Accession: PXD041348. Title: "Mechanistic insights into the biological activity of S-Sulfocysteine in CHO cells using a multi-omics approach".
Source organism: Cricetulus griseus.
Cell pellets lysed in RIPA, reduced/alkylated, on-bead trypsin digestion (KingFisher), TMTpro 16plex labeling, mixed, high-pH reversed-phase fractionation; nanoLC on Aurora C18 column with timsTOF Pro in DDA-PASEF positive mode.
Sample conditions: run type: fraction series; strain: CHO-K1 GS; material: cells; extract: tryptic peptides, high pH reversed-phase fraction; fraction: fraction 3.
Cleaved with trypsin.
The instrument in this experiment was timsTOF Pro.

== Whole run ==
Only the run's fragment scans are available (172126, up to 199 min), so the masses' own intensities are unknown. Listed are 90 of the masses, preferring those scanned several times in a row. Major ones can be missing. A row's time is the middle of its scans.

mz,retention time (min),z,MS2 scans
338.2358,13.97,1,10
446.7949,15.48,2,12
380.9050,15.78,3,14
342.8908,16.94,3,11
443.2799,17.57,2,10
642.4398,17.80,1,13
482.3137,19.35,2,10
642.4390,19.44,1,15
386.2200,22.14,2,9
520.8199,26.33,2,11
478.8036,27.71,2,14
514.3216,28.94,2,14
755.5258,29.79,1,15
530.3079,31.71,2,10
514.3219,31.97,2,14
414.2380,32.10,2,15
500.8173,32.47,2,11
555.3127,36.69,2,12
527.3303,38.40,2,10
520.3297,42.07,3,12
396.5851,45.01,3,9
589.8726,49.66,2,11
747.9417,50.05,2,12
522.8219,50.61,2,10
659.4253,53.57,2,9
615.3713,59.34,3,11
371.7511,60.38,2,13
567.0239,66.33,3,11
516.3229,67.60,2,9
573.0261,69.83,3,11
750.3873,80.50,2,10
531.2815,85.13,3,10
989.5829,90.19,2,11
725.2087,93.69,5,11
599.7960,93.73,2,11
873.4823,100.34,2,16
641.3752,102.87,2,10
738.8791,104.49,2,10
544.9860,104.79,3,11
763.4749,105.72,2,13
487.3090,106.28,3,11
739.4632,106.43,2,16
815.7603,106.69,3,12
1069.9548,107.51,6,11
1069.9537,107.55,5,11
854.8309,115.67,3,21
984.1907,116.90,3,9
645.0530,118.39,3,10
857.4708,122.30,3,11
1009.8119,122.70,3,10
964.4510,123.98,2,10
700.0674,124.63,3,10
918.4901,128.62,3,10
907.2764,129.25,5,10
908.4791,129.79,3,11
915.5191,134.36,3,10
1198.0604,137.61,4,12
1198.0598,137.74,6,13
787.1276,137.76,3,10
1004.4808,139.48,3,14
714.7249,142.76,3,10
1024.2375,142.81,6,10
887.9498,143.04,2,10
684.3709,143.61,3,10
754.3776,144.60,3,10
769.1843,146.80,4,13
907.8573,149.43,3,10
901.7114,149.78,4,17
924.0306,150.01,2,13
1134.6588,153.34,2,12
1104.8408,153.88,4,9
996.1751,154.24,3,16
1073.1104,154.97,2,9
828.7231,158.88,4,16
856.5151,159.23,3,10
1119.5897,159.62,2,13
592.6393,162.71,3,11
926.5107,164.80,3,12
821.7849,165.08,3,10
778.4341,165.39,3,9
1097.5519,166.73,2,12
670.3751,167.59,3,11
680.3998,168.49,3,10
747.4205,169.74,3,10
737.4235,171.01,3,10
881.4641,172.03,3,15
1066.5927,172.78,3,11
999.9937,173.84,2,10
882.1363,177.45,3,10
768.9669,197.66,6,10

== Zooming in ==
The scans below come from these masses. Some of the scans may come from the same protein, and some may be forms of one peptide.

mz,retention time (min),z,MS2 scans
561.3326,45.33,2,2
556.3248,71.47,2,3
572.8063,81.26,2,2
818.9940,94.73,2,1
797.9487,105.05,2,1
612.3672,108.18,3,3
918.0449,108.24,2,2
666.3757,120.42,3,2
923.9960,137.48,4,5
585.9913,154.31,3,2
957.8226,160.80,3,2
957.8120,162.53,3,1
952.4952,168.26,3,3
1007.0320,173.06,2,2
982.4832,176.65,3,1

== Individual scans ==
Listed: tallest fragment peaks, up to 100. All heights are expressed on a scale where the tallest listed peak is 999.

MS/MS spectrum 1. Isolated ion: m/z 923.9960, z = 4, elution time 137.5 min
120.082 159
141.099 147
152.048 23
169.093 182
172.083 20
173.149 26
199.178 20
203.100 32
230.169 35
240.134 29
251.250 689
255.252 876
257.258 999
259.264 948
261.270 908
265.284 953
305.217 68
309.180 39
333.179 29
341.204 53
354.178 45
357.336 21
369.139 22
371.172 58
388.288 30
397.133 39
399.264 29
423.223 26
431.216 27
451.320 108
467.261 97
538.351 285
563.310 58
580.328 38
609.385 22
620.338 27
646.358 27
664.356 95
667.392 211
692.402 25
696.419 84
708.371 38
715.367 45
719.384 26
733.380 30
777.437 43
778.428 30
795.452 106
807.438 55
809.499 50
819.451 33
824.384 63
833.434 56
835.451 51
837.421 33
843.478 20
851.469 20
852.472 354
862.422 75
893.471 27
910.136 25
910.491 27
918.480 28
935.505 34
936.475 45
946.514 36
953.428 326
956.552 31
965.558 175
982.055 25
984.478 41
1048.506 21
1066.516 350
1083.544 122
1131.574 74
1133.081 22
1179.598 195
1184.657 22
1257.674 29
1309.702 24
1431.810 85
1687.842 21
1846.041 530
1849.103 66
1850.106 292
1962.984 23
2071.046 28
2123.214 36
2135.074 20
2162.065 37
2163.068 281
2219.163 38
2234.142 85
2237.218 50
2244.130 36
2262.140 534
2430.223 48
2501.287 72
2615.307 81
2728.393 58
Best match: [TMTpro]-GSNTC[Carbamidomethyl]ELIFEDC[Carbamidomethyl]K[TMTpro]VPAANILGQESK[TMTpro]
Probability: 0.99
Competing matches: n/a
Ions assigned: 2262.140 -> b14 | 852.472 -> y5 | 1066.516 -> b7 | 953.428 -> b6 | 538.351 -> y2 | 2163.068 -> b13 | 667.392 -> y3 | 1179.598 -> b8 | 965.558 -> y6 | 120.082 -> F immonium | 451.320 -> y1 | 795.452 -> y4 | 467.261 -> internal PAANI | 664.356 -> b4 | 1431.810 -> y11 | 2234.142 -> a14 | 2615.307 -> b18 | 1131.574 -> b14 2+ | 2501.287 -> b17 | 824.384 -> b5 | 2728.393 -> b19 | 563.310 -> b3 | 807.438 -> internal DC[Carbamidomethyl]K[TMTpro]V | 835.451 -> y5-NH3 | 2430.223 -> b16 | 354.178 -> internal PAAN | 777.437 -> y4-H2O | 708.371 -> internal DC[Carbamidomethyl]K[TMTpro] | 2123.214 -> y14 | 2244.130 -> b14-H2O | 778.428 -> y4-NH3 | 1257.674 -> y17 2+ | 240.134 -> internal PAA | 1048.506 -> b7-H2O | 2135.074 -> a13
Likely co-fragmented peptide: [TMTpro]-LGEDNINVVEGNEQFISASK[TMTpro], 3+, precursor 924.50. Ions: 609.385 -> y3 | 696.419 -> y4 | 719.384 -> b4 | 809.499 -> y5 | 833.434 -> b5 | 946.514 -> b6 | 1687.842 -> b13

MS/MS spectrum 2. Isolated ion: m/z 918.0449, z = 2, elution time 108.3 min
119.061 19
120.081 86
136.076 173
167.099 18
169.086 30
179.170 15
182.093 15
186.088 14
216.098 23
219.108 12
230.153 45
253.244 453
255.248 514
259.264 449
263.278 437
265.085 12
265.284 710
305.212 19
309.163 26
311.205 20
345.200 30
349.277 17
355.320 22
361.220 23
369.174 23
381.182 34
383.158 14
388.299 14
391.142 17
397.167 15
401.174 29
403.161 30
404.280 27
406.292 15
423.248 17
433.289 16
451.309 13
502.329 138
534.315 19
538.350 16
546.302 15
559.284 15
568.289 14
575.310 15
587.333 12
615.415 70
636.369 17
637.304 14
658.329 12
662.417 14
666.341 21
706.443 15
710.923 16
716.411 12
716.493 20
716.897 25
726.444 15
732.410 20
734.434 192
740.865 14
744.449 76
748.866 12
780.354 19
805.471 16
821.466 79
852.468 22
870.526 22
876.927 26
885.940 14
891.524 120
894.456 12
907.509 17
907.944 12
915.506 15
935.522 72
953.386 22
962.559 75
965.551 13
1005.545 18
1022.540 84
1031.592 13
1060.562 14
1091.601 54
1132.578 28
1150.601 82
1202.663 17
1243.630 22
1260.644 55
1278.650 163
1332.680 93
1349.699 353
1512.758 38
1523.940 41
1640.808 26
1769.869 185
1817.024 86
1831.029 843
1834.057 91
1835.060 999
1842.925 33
Relative to scan 1, the neutral mass is about 1857.88 Da lighter. The peaks in common include that scan's y2, y5 and y6. Shifted by that mass: scan 1's b19 to 870.526 (b6 here).
Best match: [TMTpro]-VPAANILGQESK[TMTpro]
Probability: 0.90
Competing matches: n/a
Ions assigned: 404.280 -> b1 | 852.468 -> y5 | 870.526 -> b6 | 305.212 -> cleaved tag | 538.350 -> y2 | 965.551 -> y6 | 716.411 -> y11 2+

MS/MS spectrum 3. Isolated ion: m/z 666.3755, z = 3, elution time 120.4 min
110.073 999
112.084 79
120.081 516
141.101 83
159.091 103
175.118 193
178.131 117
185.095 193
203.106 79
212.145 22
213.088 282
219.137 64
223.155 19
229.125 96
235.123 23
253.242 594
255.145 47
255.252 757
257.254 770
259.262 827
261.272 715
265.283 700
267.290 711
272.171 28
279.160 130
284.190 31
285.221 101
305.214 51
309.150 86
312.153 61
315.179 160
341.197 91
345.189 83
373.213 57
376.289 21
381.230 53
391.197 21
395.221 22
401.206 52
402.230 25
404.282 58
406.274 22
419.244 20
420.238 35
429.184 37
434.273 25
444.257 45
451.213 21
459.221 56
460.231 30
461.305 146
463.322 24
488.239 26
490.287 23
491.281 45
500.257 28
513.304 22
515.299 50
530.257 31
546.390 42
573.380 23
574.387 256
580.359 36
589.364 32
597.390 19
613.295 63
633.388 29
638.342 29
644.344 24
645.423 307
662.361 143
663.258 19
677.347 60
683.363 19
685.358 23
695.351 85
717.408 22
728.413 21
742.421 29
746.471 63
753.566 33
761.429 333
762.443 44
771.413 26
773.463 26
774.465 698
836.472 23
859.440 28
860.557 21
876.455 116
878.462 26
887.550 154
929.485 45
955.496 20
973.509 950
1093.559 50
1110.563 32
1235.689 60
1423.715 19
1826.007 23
Best match: [TMTpro]-VGLAELHPDVFATAPR
Probability: 0.99
Competing matches: n/a
Ions assigned: 110.073 -> H immonium | 973.509 -> y9 | 774.465 -> b5 | 120.081 -> F immonium | 761.429 -> y7 | 645.423 -> b4 | 574.387 -> b3 | 175.118 -> y1 | 887.550 -> b6 | 461.305 -> b2 | 662.361 -> y6 | 876.455 -> y8 | 746.471 -> a5 | 312.153 -> internal PDV | 404.282 -> b1 | 459.221 -> internal PDVF | 305.214 -> cleaved tag | 255.145 -> y2-NH3 | 444.257 -> y4 | 546.390 -> a3 | 1110.563 -> y10 | 530.257 -> internal PDVFA | 272.171 -> y2 | 644.344 -> y6-H2O | 391.197 -> internal FATA | 376.289 -> a1 | 955.496 -> y9-H2O

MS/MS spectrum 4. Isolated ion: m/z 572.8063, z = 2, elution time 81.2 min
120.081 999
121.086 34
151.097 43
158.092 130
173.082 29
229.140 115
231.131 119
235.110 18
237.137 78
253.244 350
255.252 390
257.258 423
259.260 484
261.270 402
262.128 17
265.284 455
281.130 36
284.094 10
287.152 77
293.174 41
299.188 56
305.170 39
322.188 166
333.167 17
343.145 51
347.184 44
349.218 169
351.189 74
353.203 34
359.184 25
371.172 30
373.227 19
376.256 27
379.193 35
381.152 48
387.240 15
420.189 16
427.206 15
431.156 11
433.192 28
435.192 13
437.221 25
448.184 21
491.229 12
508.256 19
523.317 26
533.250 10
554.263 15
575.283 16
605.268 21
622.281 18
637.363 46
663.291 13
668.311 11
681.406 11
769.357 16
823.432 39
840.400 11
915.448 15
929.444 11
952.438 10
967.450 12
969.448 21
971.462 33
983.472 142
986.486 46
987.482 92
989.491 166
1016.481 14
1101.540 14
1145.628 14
Best match: [TMTpro]-AFNADFR
Probability: 0.95
Competing matches: n/a
Ions assigned: 120.081 -> F immonium | 322.188 -> y2 | 158.092 -> y1-NH3 | 637.363 -> b3 | 823.432 -> b5 | 121.086 -> F immonium isotope | 376.256 -> b1 | 523.317 -> b2 | 437.221 -> y3 | 605.268 -> y5-NH3 | 448.184 -> internal FNAD | 508.256 -> y4 | 769.357 -> y6 | 420.189 -> y3-NH3 | 491.229 -> y4-NH3

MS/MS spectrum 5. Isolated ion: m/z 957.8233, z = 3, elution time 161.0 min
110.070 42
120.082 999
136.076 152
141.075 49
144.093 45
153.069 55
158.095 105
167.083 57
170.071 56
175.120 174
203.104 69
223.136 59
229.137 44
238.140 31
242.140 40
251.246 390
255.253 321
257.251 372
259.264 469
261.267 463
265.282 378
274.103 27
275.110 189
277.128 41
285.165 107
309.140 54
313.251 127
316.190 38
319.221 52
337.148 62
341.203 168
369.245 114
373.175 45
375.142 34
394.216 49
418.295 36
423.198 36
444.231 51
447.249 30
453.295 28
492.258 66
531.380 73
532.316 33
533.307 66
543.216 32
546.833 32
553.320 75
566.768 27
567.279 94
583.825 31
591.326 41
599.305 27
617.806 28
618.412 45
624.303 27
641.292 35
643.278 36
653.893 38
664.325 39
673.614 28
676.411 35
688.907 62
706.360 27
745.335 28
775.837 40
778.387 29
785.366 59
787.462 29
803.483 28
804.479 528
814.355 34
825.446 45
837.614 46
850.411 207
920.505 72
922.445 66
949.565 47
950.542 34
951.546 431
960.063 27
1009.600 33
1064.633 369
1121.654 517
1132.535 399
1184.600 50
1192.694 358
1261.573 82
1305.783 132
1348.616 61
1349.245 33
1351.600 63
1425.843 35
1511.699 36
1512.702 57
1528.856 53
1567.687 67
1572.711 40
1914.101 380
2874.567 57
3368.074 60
Best match: [TMTpro]-LISGEFIGALAM[Oxidation]SEPNAGSDVVSMR
Probability: 0.99
Competing matches: n/a
Ions assigned: 120.082 -> F immonium | 804.479 -> b5 | 1121.654 -> b8 | 951.546 -> b6 | 1132.535 -> y11 | 1064.633 -> b7 | 1192.694 -> b9 | 850.411 -> y8 | 175.120 -> y1 | 1305.783 -> b10 | 158.095 -> y1-NH3 | 1261.573 -> y12 | 531.380 -> b2 | 492.258 -> y4 | 1348.616 -> y13 | 618.412 -> b3 | 591.326 -> y5 | 418.295 -> b1 | 274.103 -> internal SGE | 706.360 -> y6 | 566.768 -> y11 2+

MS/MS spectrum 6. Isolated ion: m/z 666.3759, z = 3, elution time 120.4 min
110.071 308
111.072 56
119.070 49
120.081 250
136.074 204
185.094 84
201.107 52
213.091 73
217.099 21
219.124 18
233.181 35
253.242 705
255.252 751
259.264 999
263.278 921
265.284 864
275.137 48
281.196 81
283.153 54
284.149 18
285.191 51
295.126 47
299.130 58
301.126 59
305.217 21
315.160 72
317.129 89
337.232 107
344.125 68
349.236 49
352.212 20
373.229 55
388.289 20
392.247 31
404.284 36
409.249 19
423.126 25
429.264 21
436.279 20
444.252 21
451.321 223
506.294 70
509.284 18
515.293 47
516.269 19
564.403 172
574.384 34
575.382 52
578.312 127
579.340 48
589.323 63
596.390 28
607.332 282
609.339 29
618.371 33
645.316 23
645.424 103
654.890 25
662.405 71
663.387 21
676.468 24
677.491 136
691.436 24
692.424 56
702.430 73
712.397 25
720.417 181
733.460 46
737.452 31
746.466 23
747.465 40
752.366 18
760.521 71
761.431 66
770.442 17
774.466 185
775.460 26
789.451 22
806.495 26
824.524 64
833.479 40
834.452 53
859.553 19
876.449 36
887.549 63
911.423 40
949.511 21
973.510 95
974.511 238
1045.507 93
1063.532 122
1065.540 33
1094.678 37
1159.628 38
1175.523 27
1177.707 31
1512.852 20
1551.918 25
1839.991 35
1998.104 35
Same precursor as scan 3 and at about the same time. Shared peaks include scan 3's b3, b4, b5, b6, y4, y7, y8 and y9.
Best match: [TMTpro]-VGLAELHPDVFATAPR
Probability: 0.90
Competing matches: n/a
Ions assigned: 110.071 -> H immonium | 120.081 -> F immonium | 774.466 -> b5 | 645.424 -> b4 | 973.510 -> y9 | 761.431 -> y7 | 887.549 -> b6 | 515.293 -> y5 | 404.284 -> b1 | 876.449 -> y8 | 574.384 -> b3 | 746.466 -> a5 | 444.252 -> y4 | 859.553 -> a6

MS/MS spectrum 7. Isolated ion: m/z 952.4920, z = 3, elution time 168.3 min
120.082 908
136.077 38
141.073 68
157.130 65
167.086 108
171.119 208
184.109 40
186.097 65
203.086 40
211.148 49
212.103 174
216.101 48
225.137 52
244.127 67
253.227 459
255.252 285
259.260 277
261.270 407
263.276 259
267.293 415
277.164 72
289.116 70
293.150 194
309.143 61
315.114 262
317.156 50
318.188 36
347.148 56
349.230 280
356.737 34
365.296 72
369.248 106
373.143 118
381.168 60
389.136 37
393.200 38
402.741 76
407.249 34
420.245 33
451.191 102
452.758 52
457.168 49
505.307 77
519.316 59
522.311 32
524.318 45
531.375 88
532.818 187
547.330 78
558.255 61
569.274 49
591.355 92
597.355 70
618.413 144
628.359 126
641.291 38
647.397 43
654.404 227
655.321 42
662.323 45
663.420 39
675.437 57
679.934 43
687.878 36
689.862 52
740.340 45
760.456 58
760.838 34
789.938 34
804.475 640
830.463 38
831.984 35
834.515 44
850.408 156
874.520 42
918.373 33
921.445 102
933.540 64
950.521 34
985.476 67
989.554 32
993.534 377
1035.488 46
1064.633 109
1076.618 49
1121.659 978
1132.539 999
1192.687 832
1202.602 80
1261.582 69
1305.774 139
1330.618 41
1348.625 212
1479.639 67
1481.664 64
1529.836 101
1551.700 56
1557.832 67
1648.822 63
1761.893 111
Compared with scan 5, the neutral mass is about 15.99 Da lighter. Recurring here: scan 5's b7, b8, b9, b10, y8, y11, y12 and y13.
Best match: [TMTpro]-LISGEFIGALAMSEPNAGSDVVSMR
Probability: 0.99
Competing matches: n/a
Ions assigned: 1132.539 -> y11 | 1121.659 -> b8 | 120.082 -> F immonium | 1192.687 -> b9 | 804.475 -> b5 | 1348.625 -> y13 | 212.103 -> internal PN | 850.408 -> y8 | 618.413 -> b3 | 1305.774 -> b10 | 1064.633 -> b7 | 921.445 -> y9 | 531.375 -> b2 | 1261.582 -> y12 | 1479.639 -> y14 | 933.540 -> b6-H2O | 558.255 -> y11-NH3 2+ | 675.437 -> b4 | 1035.488 -> y10 | 740.340 -> y14 2+ | 1330.618 -> y13-H2O | 203.086 -> internal AM | 184.109 -> internal PN-CO

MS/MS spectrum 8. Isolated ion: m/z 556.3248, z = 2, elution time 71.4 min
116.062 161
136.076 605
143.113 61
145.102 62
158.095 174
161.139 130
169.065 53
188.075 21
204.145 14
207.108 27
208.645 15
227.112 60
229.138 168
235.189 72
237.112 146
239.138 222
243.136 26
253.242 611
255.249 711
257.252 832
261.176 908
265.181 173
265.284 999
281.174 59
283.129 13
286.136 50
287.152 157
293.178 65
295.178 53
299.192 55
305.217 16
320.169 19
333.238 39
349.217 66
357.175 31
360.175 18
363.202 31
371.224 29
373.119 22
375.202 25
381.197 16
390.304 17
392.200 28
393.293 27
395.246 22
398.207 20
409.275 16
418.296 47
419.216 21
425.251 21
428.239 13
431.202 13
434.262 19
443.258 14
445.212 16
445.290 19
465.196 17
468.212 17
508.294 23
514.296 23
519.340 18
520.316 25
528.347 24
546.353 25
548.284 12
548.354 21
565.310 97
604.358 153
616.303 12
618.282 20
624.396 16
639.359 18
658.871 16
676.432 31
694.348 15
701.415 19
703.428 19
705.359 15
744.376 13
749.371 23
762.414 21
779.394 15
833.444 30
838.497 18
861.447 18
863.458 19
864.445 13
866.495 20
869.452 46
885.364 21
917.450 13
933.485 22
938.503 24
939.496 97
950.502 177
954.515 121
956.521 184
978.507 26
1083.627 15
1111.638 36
Best match: [TMTpro]-IEGVYAR
Probability: 0.90
Competing matches: n/a
Ions assigned: 136.076 -> Y immonium | 158.095 -> y1-NH3 | 604.358 -> b3 | 565.310 -> y5 | 418.296 -> b1 | 1111.638 -> precursor | 392.200 -> y3-NH3 | 508.294 -> y4 | 866.495 -> b5 | 703.428 -> b4 | 838.497 -> a5 | 519.340 -> a2 | 390.304 -> a1 | 694.348 -> y6 | 548.284 -> y5-NH3

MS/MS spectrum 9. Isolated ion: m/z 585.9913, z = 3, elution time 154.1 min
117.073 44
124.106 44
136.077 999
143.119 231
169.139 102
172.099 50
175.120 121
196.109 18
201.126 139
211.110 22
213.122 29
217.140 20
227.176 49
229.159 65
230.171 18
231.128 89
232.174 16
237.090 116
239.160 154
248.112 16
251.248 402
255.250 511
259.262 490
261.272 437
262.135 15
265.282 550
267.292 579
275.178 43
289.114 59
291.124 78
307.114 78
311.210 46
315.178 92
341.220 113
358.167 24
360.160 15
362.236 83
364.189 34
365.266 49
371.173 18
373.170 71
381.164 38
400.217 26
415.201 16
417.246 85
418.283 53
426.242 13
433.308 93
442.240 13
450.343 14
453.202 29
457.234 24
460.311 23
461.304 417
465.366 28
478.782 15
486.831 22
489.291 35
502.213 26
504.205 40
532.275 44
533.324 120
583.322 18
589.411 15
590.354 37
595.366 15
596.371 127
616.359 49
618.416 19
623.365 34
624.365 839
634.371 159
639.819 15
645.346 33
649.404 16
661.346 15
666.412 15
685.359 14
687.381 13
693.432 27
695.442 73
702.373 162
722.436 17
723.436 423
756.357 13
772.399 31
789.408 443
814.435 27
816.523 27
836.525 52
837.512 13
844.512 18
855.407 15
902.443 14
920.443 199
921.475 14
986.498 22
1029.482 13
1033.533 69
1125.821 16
Best match: [TMTpro]-GVYVLMSGLDLER
Probability: 0.99
Competing matches: n/a
Ions assigned: 136.077 -> Y immonium | 624.365 -> b3 | 789.408 -> y7 | 723.436 -> b4 | 461.304 -> b2 | 920.443 -> y8 | 702.373 -> y6 | 596.371 -> a3 | 175.120 -> y1 | 433.308 -> a2 | 417.246 -> y3 | 362.236 -> b1 | 695.442 -> a4 | 373.170 -> internal SGLD | 1033.533 -> y9 | 836.525 -> b5 | 532.275 -> y4 | 645.346 -> y5 | 772.399 -> y7-NH3 | 400.217 -> y3-NH3 | 639.819 -> y11-NH3 2+ | 685.359 -> y6-NH3 | 902.443 -> y8-H2O

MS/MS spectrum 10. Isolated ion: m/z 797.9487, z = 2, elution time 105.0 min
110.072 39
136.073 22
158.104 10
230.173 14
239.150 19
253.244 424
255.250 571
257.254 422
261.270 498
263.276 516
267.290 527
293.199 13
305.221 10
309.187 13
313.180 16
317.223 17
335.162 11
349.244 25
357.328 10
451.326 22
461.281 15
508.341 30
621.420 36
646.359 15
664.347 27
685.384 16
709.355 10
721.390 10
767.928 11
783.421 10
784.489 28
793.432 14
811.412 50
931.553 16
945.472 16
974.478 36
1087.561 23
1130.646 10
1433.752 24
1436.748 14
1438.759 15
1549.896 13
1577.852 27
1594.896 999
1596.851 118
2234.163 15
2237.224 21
Best match: [TMTpro]-ETEFYLGK[TMTpro]
Probability: 0.80
Competing matches: n/a
Ions assigned: 1594.896 -> precursor | 811.412 -> b4 | 621.420 -> y3 | 974.478 -> b5 | 508.341 -> y2 | 784.489 -> y4 | 664.347 -> b3 | 1087.561 -> b6 | 136.073 -> Y immonium | 931.553 -> y5 | 783.421 -> a4

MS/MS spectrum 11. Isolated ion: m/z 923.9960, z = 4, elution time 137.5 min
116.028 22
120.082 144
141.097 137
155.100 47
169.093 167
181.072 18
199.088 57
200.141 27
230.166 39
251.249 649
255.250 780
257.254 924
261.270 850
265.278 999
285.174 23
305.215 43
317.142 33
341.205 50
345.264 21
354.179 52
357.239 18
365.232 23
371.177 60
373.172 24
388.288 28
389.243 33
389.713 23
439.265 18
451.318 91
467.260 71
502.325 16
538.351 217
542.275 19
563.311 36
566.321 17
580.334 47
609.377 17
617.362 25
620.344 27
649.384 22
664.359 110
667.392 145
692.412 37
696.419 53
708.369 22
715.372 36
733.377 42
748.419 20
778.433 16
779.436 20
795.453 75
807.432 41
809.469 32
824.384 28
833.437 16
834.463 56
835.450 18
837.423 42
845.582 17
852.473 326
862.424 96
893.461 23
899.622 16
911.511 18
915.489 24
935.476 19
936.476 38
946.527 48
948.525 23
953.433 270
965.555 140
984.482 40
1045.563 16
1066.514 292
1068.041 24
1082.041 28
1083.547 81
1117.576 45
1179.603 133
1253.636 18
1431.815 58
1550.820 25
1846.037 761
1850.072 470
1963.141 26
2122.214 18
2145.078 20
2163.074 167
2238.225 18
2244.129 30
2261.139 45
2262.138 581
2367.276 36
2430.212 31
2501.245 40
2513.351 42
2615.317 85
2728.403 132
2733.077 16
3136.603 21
The same precursor as scan 1 and at about the same time. The peaks in common include that scan's b19, y1, y2, y3, y4, y5, y6 and y11.
Best match: [TMTpro]-GSNTC[Carbamidomethyl]ELIFEDC[Carbamidomethyl]K[TMTpro]VPAANILGQESK[TMTpro]
Probability: 0.99
Competing matches: n/a
Ions assigned: 2262.138 -> b14 | 852.473 -> y5 | 1066.514 -> b7 | 953.433 -> b6 | 538.351 -> y2 | 2163.074 -> b13 | 667.392 -> y3 | 120.082 -> F immonium | 965.555 -> y6 | 1179.603 -> b8 | 2728.403 -> b19 | 664.359 -> b4 | 451.318 -> y1 | 2615.317 -> b18 | 795.453 -> y4 | 467.260 -> internal PAANI | 1431.815 -> y11 | 834.463 -> y5-H2O | 354.179 -> internal PAAN | 305.215 -> cleaved tag | 807.432 -> internal DC[Carbamidomethyl]K[TMTpro]V | 2501.245 -> b17 | 692.412 -> internal C[Carbamidomethyl]K[TMTpro]V | 563.311 -> b3 | 2367.276 -> y16 | 2430.212 -> b16 | 2244.129 -> b14-H2O | 1082.041 -> b13 2+ | 824.384 -> b5 | 389.713 -> y4-NH3 2+ | 948.525 -> y6-NH3 | 649.384 -> y3-H2O | 708.369 -> internal DC[Carbamidomethyl]K[TMTpro] | 2145.078 -> b13-H2O | 2238.225 -> y15 | 835.450 -> y5-NH3 | 778.433 -> y4-NH3

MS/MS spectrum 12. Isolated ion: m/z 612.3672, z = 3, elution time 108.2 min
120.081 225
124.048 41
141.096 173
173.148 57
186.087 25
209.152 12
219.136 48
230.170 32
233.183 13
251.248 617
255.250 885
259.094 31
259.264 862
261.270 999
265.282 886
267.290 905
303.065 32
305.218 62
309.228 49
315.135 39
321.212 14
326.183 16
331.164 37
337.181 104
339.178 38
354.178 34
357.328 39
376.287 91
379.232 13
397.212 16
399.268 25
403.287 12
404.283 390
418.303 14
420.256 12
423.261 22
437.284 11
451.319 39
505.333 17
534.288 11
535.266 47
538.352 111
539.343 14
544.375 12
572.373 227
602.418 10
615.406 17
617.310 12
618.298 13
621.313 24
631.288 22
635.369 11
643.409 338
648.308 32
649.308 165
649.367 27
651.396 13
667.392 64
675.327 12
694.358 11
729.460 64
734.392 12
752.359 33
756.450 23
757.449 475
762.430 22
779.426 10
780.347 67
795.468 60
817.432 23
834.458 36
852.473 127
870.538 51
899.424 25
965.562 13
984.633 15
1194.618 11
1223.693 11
Same neutral mass as scan 2, in a different charge state and at about the same time. Shared peaks include scan 2's b1, b6, y2, y5 and y6.
Best match: [TMTpro]-VPAANILGQESK[TMTpro]
Probability: 0.99
Competing matches: n/a
Ions assigned: 757.449 -> b5 | 404.283 -> b1 | 643.409 -> b4 | 572.373 -> b3 | 852.473 -> y5 | 538.352 -> y2 | 376.287 -> a1 | 729.460 -> a5 | 667.392 -> y3 | 870.538 -> b6 | 451.319 -> y1 | 834.458 -> y5-H2O | 354.178 -> internal PAAN | 965.562 -> y6 | 544.375 -> a3

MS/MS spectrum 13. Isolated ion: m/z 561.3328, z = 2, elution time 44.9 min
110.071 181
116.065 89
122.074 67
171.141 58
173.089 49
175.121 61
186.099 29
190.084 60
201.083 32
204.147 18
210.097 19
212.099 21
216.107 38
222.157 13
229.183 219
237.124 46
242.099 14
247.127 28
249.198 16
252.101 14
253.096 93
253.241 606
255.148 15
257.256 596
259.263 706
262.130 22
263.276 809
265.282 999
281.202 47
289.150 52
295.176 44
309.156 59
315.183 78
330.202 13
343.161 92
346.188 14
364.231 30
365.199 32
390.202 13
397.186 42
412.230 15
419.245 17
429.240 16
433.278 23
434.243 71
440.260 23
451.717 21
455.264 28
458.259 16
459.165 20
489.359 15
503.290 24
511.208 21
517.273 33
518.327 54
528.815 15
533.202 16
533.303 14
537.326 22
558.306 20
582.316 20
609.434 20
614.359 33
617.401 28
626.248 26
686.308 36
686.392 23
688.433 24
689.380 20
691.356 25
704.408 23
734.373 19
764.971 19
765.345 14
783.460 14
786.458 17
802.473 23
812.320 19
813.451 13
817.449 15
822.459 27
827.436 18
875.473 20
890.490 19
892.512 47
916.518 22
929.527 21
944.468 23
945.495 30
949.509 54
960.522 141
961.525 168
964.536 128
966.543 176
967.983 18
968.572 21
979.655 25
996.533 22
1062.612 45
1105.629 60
Best match: no reliable match

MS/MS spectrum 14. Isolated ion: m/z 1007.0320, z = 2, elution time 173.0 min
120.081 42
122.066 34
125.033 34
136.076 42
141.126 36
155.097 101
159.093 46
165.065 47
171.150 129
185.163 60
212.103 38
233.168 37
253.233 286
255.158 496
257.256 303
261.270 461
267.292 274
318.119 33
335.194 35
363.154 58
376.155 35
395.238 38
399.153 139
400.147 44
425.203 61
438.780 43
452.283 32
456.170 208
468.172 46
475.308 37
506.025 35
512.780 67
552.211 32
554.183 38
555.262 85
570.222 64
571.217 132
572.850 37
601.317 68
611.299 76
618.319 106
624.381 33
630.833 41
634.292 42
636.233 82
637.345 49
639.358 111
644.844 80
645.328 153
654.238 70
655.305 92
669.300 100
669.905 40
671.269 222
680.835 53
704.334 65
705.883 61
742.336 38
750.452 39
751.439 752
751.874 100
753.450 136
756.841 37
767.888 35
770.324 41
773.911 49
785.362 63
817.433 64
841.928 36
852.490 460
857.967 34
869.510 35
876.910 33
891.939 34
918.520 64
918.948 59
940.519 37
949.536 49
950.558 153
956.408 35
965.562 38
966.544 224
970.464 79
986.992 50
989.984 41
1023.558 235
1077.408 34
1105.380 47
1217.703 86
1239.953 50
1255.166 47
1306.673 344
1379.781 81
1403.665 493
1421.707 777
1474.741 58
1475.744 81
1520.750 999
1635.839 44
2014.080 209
Best match: [TMTpro]-FWITNGPDADVLVVY
Probability: 0.95
Competing matches: n/a
Ions assigned: 1520.750 -> b11 | 1421.707 -> b10 | 751.439 -> b3 | 1403.665 -> b10-H2O | 852.490 -> b4 | 1306.673 -> b9 | 1023.558 -> b6 | 966.544 -> b5 | 399.153 -> internal PDAD | 611.299 -> internal PDADVL | 159.093 -> W immonium | 136.076 -> Y immonium | 120.081 -> F immonium | 452.283 -> b1

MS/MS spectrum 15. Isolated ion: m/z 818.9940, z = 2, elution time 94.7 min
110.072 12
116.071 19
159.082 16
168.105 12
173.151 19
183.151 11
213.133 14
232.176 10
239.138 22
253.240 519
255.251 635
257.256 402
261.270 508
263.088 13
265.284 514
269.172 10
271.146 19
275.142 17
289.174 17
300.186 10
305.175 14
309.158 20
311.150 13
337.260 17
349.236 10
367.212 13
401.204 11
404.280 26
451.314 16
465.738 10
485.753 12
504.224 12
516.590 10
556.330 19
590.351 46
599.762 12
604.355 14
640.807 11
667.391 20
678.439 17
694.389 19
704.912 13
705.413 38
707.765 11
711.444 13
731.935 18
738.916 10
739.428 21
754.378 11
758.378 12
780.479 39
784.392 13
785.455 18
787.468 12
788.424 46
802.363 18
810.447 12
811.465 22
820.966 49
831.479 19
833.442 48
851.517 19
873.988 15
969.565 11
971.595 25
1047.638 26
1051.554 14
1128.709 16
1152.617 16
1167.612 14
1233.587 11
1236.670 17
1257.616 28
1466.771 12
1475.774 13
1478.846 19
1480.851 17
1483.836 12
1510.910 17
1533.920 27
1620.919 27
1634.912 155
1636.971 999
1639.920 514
Best match: no confident match

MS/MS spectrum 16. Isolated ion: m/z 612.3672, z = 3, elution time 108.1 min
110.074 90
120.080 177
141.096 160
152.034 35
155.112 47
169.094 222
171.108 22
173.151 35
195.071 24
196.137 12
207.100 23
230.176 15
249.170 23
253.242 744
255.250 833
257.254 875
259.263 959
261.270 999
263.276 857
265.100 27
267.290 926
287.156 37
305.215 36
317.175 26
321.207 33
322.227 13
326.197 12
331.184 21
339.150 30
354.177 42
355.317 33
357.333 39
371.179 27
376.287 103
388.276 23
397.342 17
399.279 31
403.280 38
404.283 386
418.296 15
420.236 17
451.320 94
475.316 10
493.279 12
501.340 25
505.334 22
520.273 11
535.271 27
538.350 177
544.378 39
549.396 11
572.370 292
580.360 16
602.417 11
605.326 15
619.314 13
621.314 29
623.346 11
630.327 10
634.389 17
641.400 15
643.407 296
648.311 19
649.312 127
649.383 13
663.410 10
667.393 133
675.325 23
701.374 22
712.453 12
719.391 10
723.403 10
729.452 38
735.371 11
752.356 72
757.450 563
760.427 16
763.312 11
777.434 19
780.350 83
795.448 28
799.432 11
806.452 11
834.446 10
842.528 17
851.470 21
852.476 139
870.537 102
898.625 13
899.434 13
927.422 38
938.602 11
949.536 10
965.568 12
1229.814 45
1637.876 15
The same precursor as scan 12 and at about the same time. The peaks in common include scan 12's b4, b5, b6, y1, y2, y3, y5 and y6.
Best match: [TMTpro]-VPAANILGQESK[TMTpro]
Probability: 0.99
Competing matches: n/a
Ions assigned: 757.450 -> b5 | 404.283 -> b1 | 643.407 -> b4 | 572.370 -> b3 | 538.350 -> y2 | 852.476 -> y5 | 667.393 -> y3 | 376.287 -> a1 | 870.537 -> b6 | 451.320 -> y1 | 354.177 -> internal PAAN | 544.378 -> a3 | 729.452 -> a5 | 305.215 -> cleaved tag | 795.448 -> y4 | 501.340 -> b2 | 777.434 -> y4-H2O | 649.383 -> y3-H2O | 965.568 -> y6

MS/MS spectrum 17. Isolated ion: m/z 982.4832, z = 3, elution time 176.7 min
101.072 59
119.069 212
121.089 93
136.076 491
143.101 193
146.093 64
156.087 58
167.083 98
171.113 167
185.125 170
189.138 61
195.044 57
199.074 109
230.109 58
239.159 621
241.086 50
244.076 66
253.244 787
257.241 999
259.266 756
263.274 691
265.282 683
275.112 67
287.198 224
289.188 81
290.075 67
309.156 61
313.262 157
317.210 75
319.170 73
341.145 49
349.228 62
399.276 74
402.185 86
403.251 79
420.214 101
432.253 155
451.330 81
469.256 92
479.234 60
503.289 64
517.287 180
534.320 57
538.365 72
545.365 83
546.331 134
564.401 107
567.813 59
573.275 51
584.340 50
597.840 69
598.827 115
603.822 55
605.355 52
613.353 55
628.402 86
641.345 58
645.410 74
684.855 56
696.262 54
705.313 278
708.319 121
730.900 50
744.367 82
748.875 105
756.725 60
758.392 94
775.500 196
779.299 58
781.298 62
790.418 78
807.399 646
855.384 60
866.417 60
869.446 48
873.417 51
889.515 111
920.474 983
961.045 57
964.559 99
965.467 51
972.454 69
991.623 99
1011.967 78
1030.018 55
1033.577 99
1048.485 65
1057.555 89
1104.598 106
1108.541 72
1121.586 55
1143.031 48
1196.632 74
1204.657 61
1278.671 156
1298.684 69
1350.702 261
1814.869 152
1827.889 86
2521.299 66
Best match: [TMTpro]-DC[Carbamidomethyl]AGVILYTAEC[Carbamidomethyl]ATQVALDGIQC[Carbamidomethyl]L
Probability: 0.90
Competing matches: n/a
Ions assigned: 920.474 -> b6 | 807.399 -> b5 | 136.076 -> Y immonium | 705.313 -> y6 | 1350.702 -> b10-H2O | 708.319 -> b4 | 1033.577 -> b7 | 1196.632 -> b8 | 101.072 -> Q immonium | 573.275 -> y5-NH3

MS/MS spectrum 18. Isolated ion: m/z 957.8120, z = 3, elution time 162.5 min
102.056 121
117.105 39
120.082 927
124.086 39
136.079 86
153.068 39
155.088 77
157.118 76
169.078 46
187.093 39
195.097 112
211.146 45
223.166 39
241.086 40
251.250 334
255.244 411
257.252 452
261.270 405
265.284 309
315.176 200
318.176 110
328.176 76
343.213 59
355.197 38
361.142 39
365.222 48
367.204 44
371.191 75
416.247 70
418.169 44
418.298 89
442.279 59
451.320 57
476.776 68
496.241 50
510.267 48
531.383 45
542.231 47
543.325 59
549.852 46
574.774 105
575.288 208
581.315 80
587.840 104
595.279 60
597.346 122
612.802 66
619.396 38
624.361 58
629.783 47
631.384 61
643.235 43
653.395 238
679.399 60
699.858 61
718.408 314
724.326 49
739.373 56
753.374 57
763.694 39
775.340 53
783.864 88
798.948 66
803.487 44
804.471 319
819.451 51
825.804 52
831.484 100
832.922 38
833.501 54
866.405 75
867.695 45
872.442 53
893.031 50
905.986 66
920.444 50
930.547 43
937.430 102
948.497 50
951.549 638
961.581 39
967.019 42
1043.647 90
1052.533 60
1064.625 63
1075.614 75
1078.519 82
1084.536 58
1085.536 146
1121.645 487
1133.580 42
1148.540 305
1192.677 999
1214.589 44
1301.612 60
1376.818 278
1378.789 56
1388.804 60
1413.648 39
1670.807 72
The same precursor as scan 5, but 2 min later. A modification may sit on another residue here, which would move the fragments between the two sites. Recurring here: that scan's b1, b2, b5, b6, b7, b8 and b9.
Best match: [TMTpro]-LISGEFIGALAMSEPNAGSDVVSM[Oxidation]R
Probability: 0.90
Competing matches: n/a
Ions assigned: 1192.677 -> b9 | 120.082 -> F immonium | 951.549 -> b6 | 1121.645 -> b8 | 804.471 -> b5 | 1148.540 -> y11 | 1376.818 -> b11 | 102.056 -> E immonium | 574.774 -> y11 2+ | 937.430 -> y9 | 418.298 -> b1 | 866.405 -> y8 | 1064.625 -> b7 | 543.325 -> y5-CH4SO | 1084.536 -> y11-CH4SO | 775.340 -> y15-NH3 2+ | 531.383 -> b2 | 153.068 -> y2-NH3 2+

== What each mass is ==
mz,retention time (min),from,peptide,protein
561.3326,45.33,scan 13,unassigned,-
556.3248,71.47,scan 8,[TMTpro]-IEGVYAR,Rpl35a
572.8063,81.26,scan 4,[TMTpro]-AFNADFR,Ivd
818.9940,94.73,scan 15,unassigned,-
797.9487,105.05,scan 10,[TMTpro]-ETEFYLGK[TMTpro] (uncertain),"Rpl35a, if the peptide is right"
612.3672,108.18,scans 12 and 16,[TMTpro]-VPAANILGQESK[TMTpro],Ivd
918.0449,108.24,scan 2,[TMTpro]-VPAANILGQESK[TMTpro],Ivd
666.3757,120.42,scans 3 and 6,[TMTpro]-VGLAELHPDVFATAPR,Mrpl4
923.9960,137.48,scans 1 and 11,[TMTpro]-GSNTC[Carbamidomethyl]ELIFEDC[Carbamidomethyl]K[TMTpro]VPAANILGQESK[TMTpro],Ivd
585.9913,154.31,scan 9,[TMTpro]-GVYVLMSGLDLER,Ivd
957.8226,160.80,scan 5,[TMTpro]-LISGEFIGALAM[Oxidation]SEPNAGSDVVSMR,Ivd
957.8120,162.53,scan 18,[TMTpro]-LISGEFIGALAMSEPNAGSDVVSM[Oxidation]R,Ivd
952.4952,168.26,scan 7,[TMTpro]-LISGEFIGALAMSEPNAGSDVVSMR,Ivd
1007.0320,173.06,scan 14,[TMTpro]-FWITNGPDADVLVVY,Ivd
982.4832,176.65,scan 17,[TMTpro]-DC[Carbamidomethyl]AGVILYTAEC[Carbamidomethyl]ATQVALDGIQC[Carbamidomethyl]L,Ivd

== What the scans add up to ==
- Scans 1, 2, 4, 5, 7, 9, 11, 12, 14, 16, 17 and 18: 7 peptides of Isovaleryl-CoA dehydrogenase, mitochondrial (Ivd, A0A9J7G720). These scans cover residues 152-176, 223-237, 276-313, 385-408 and 446-452 of its 452 residues.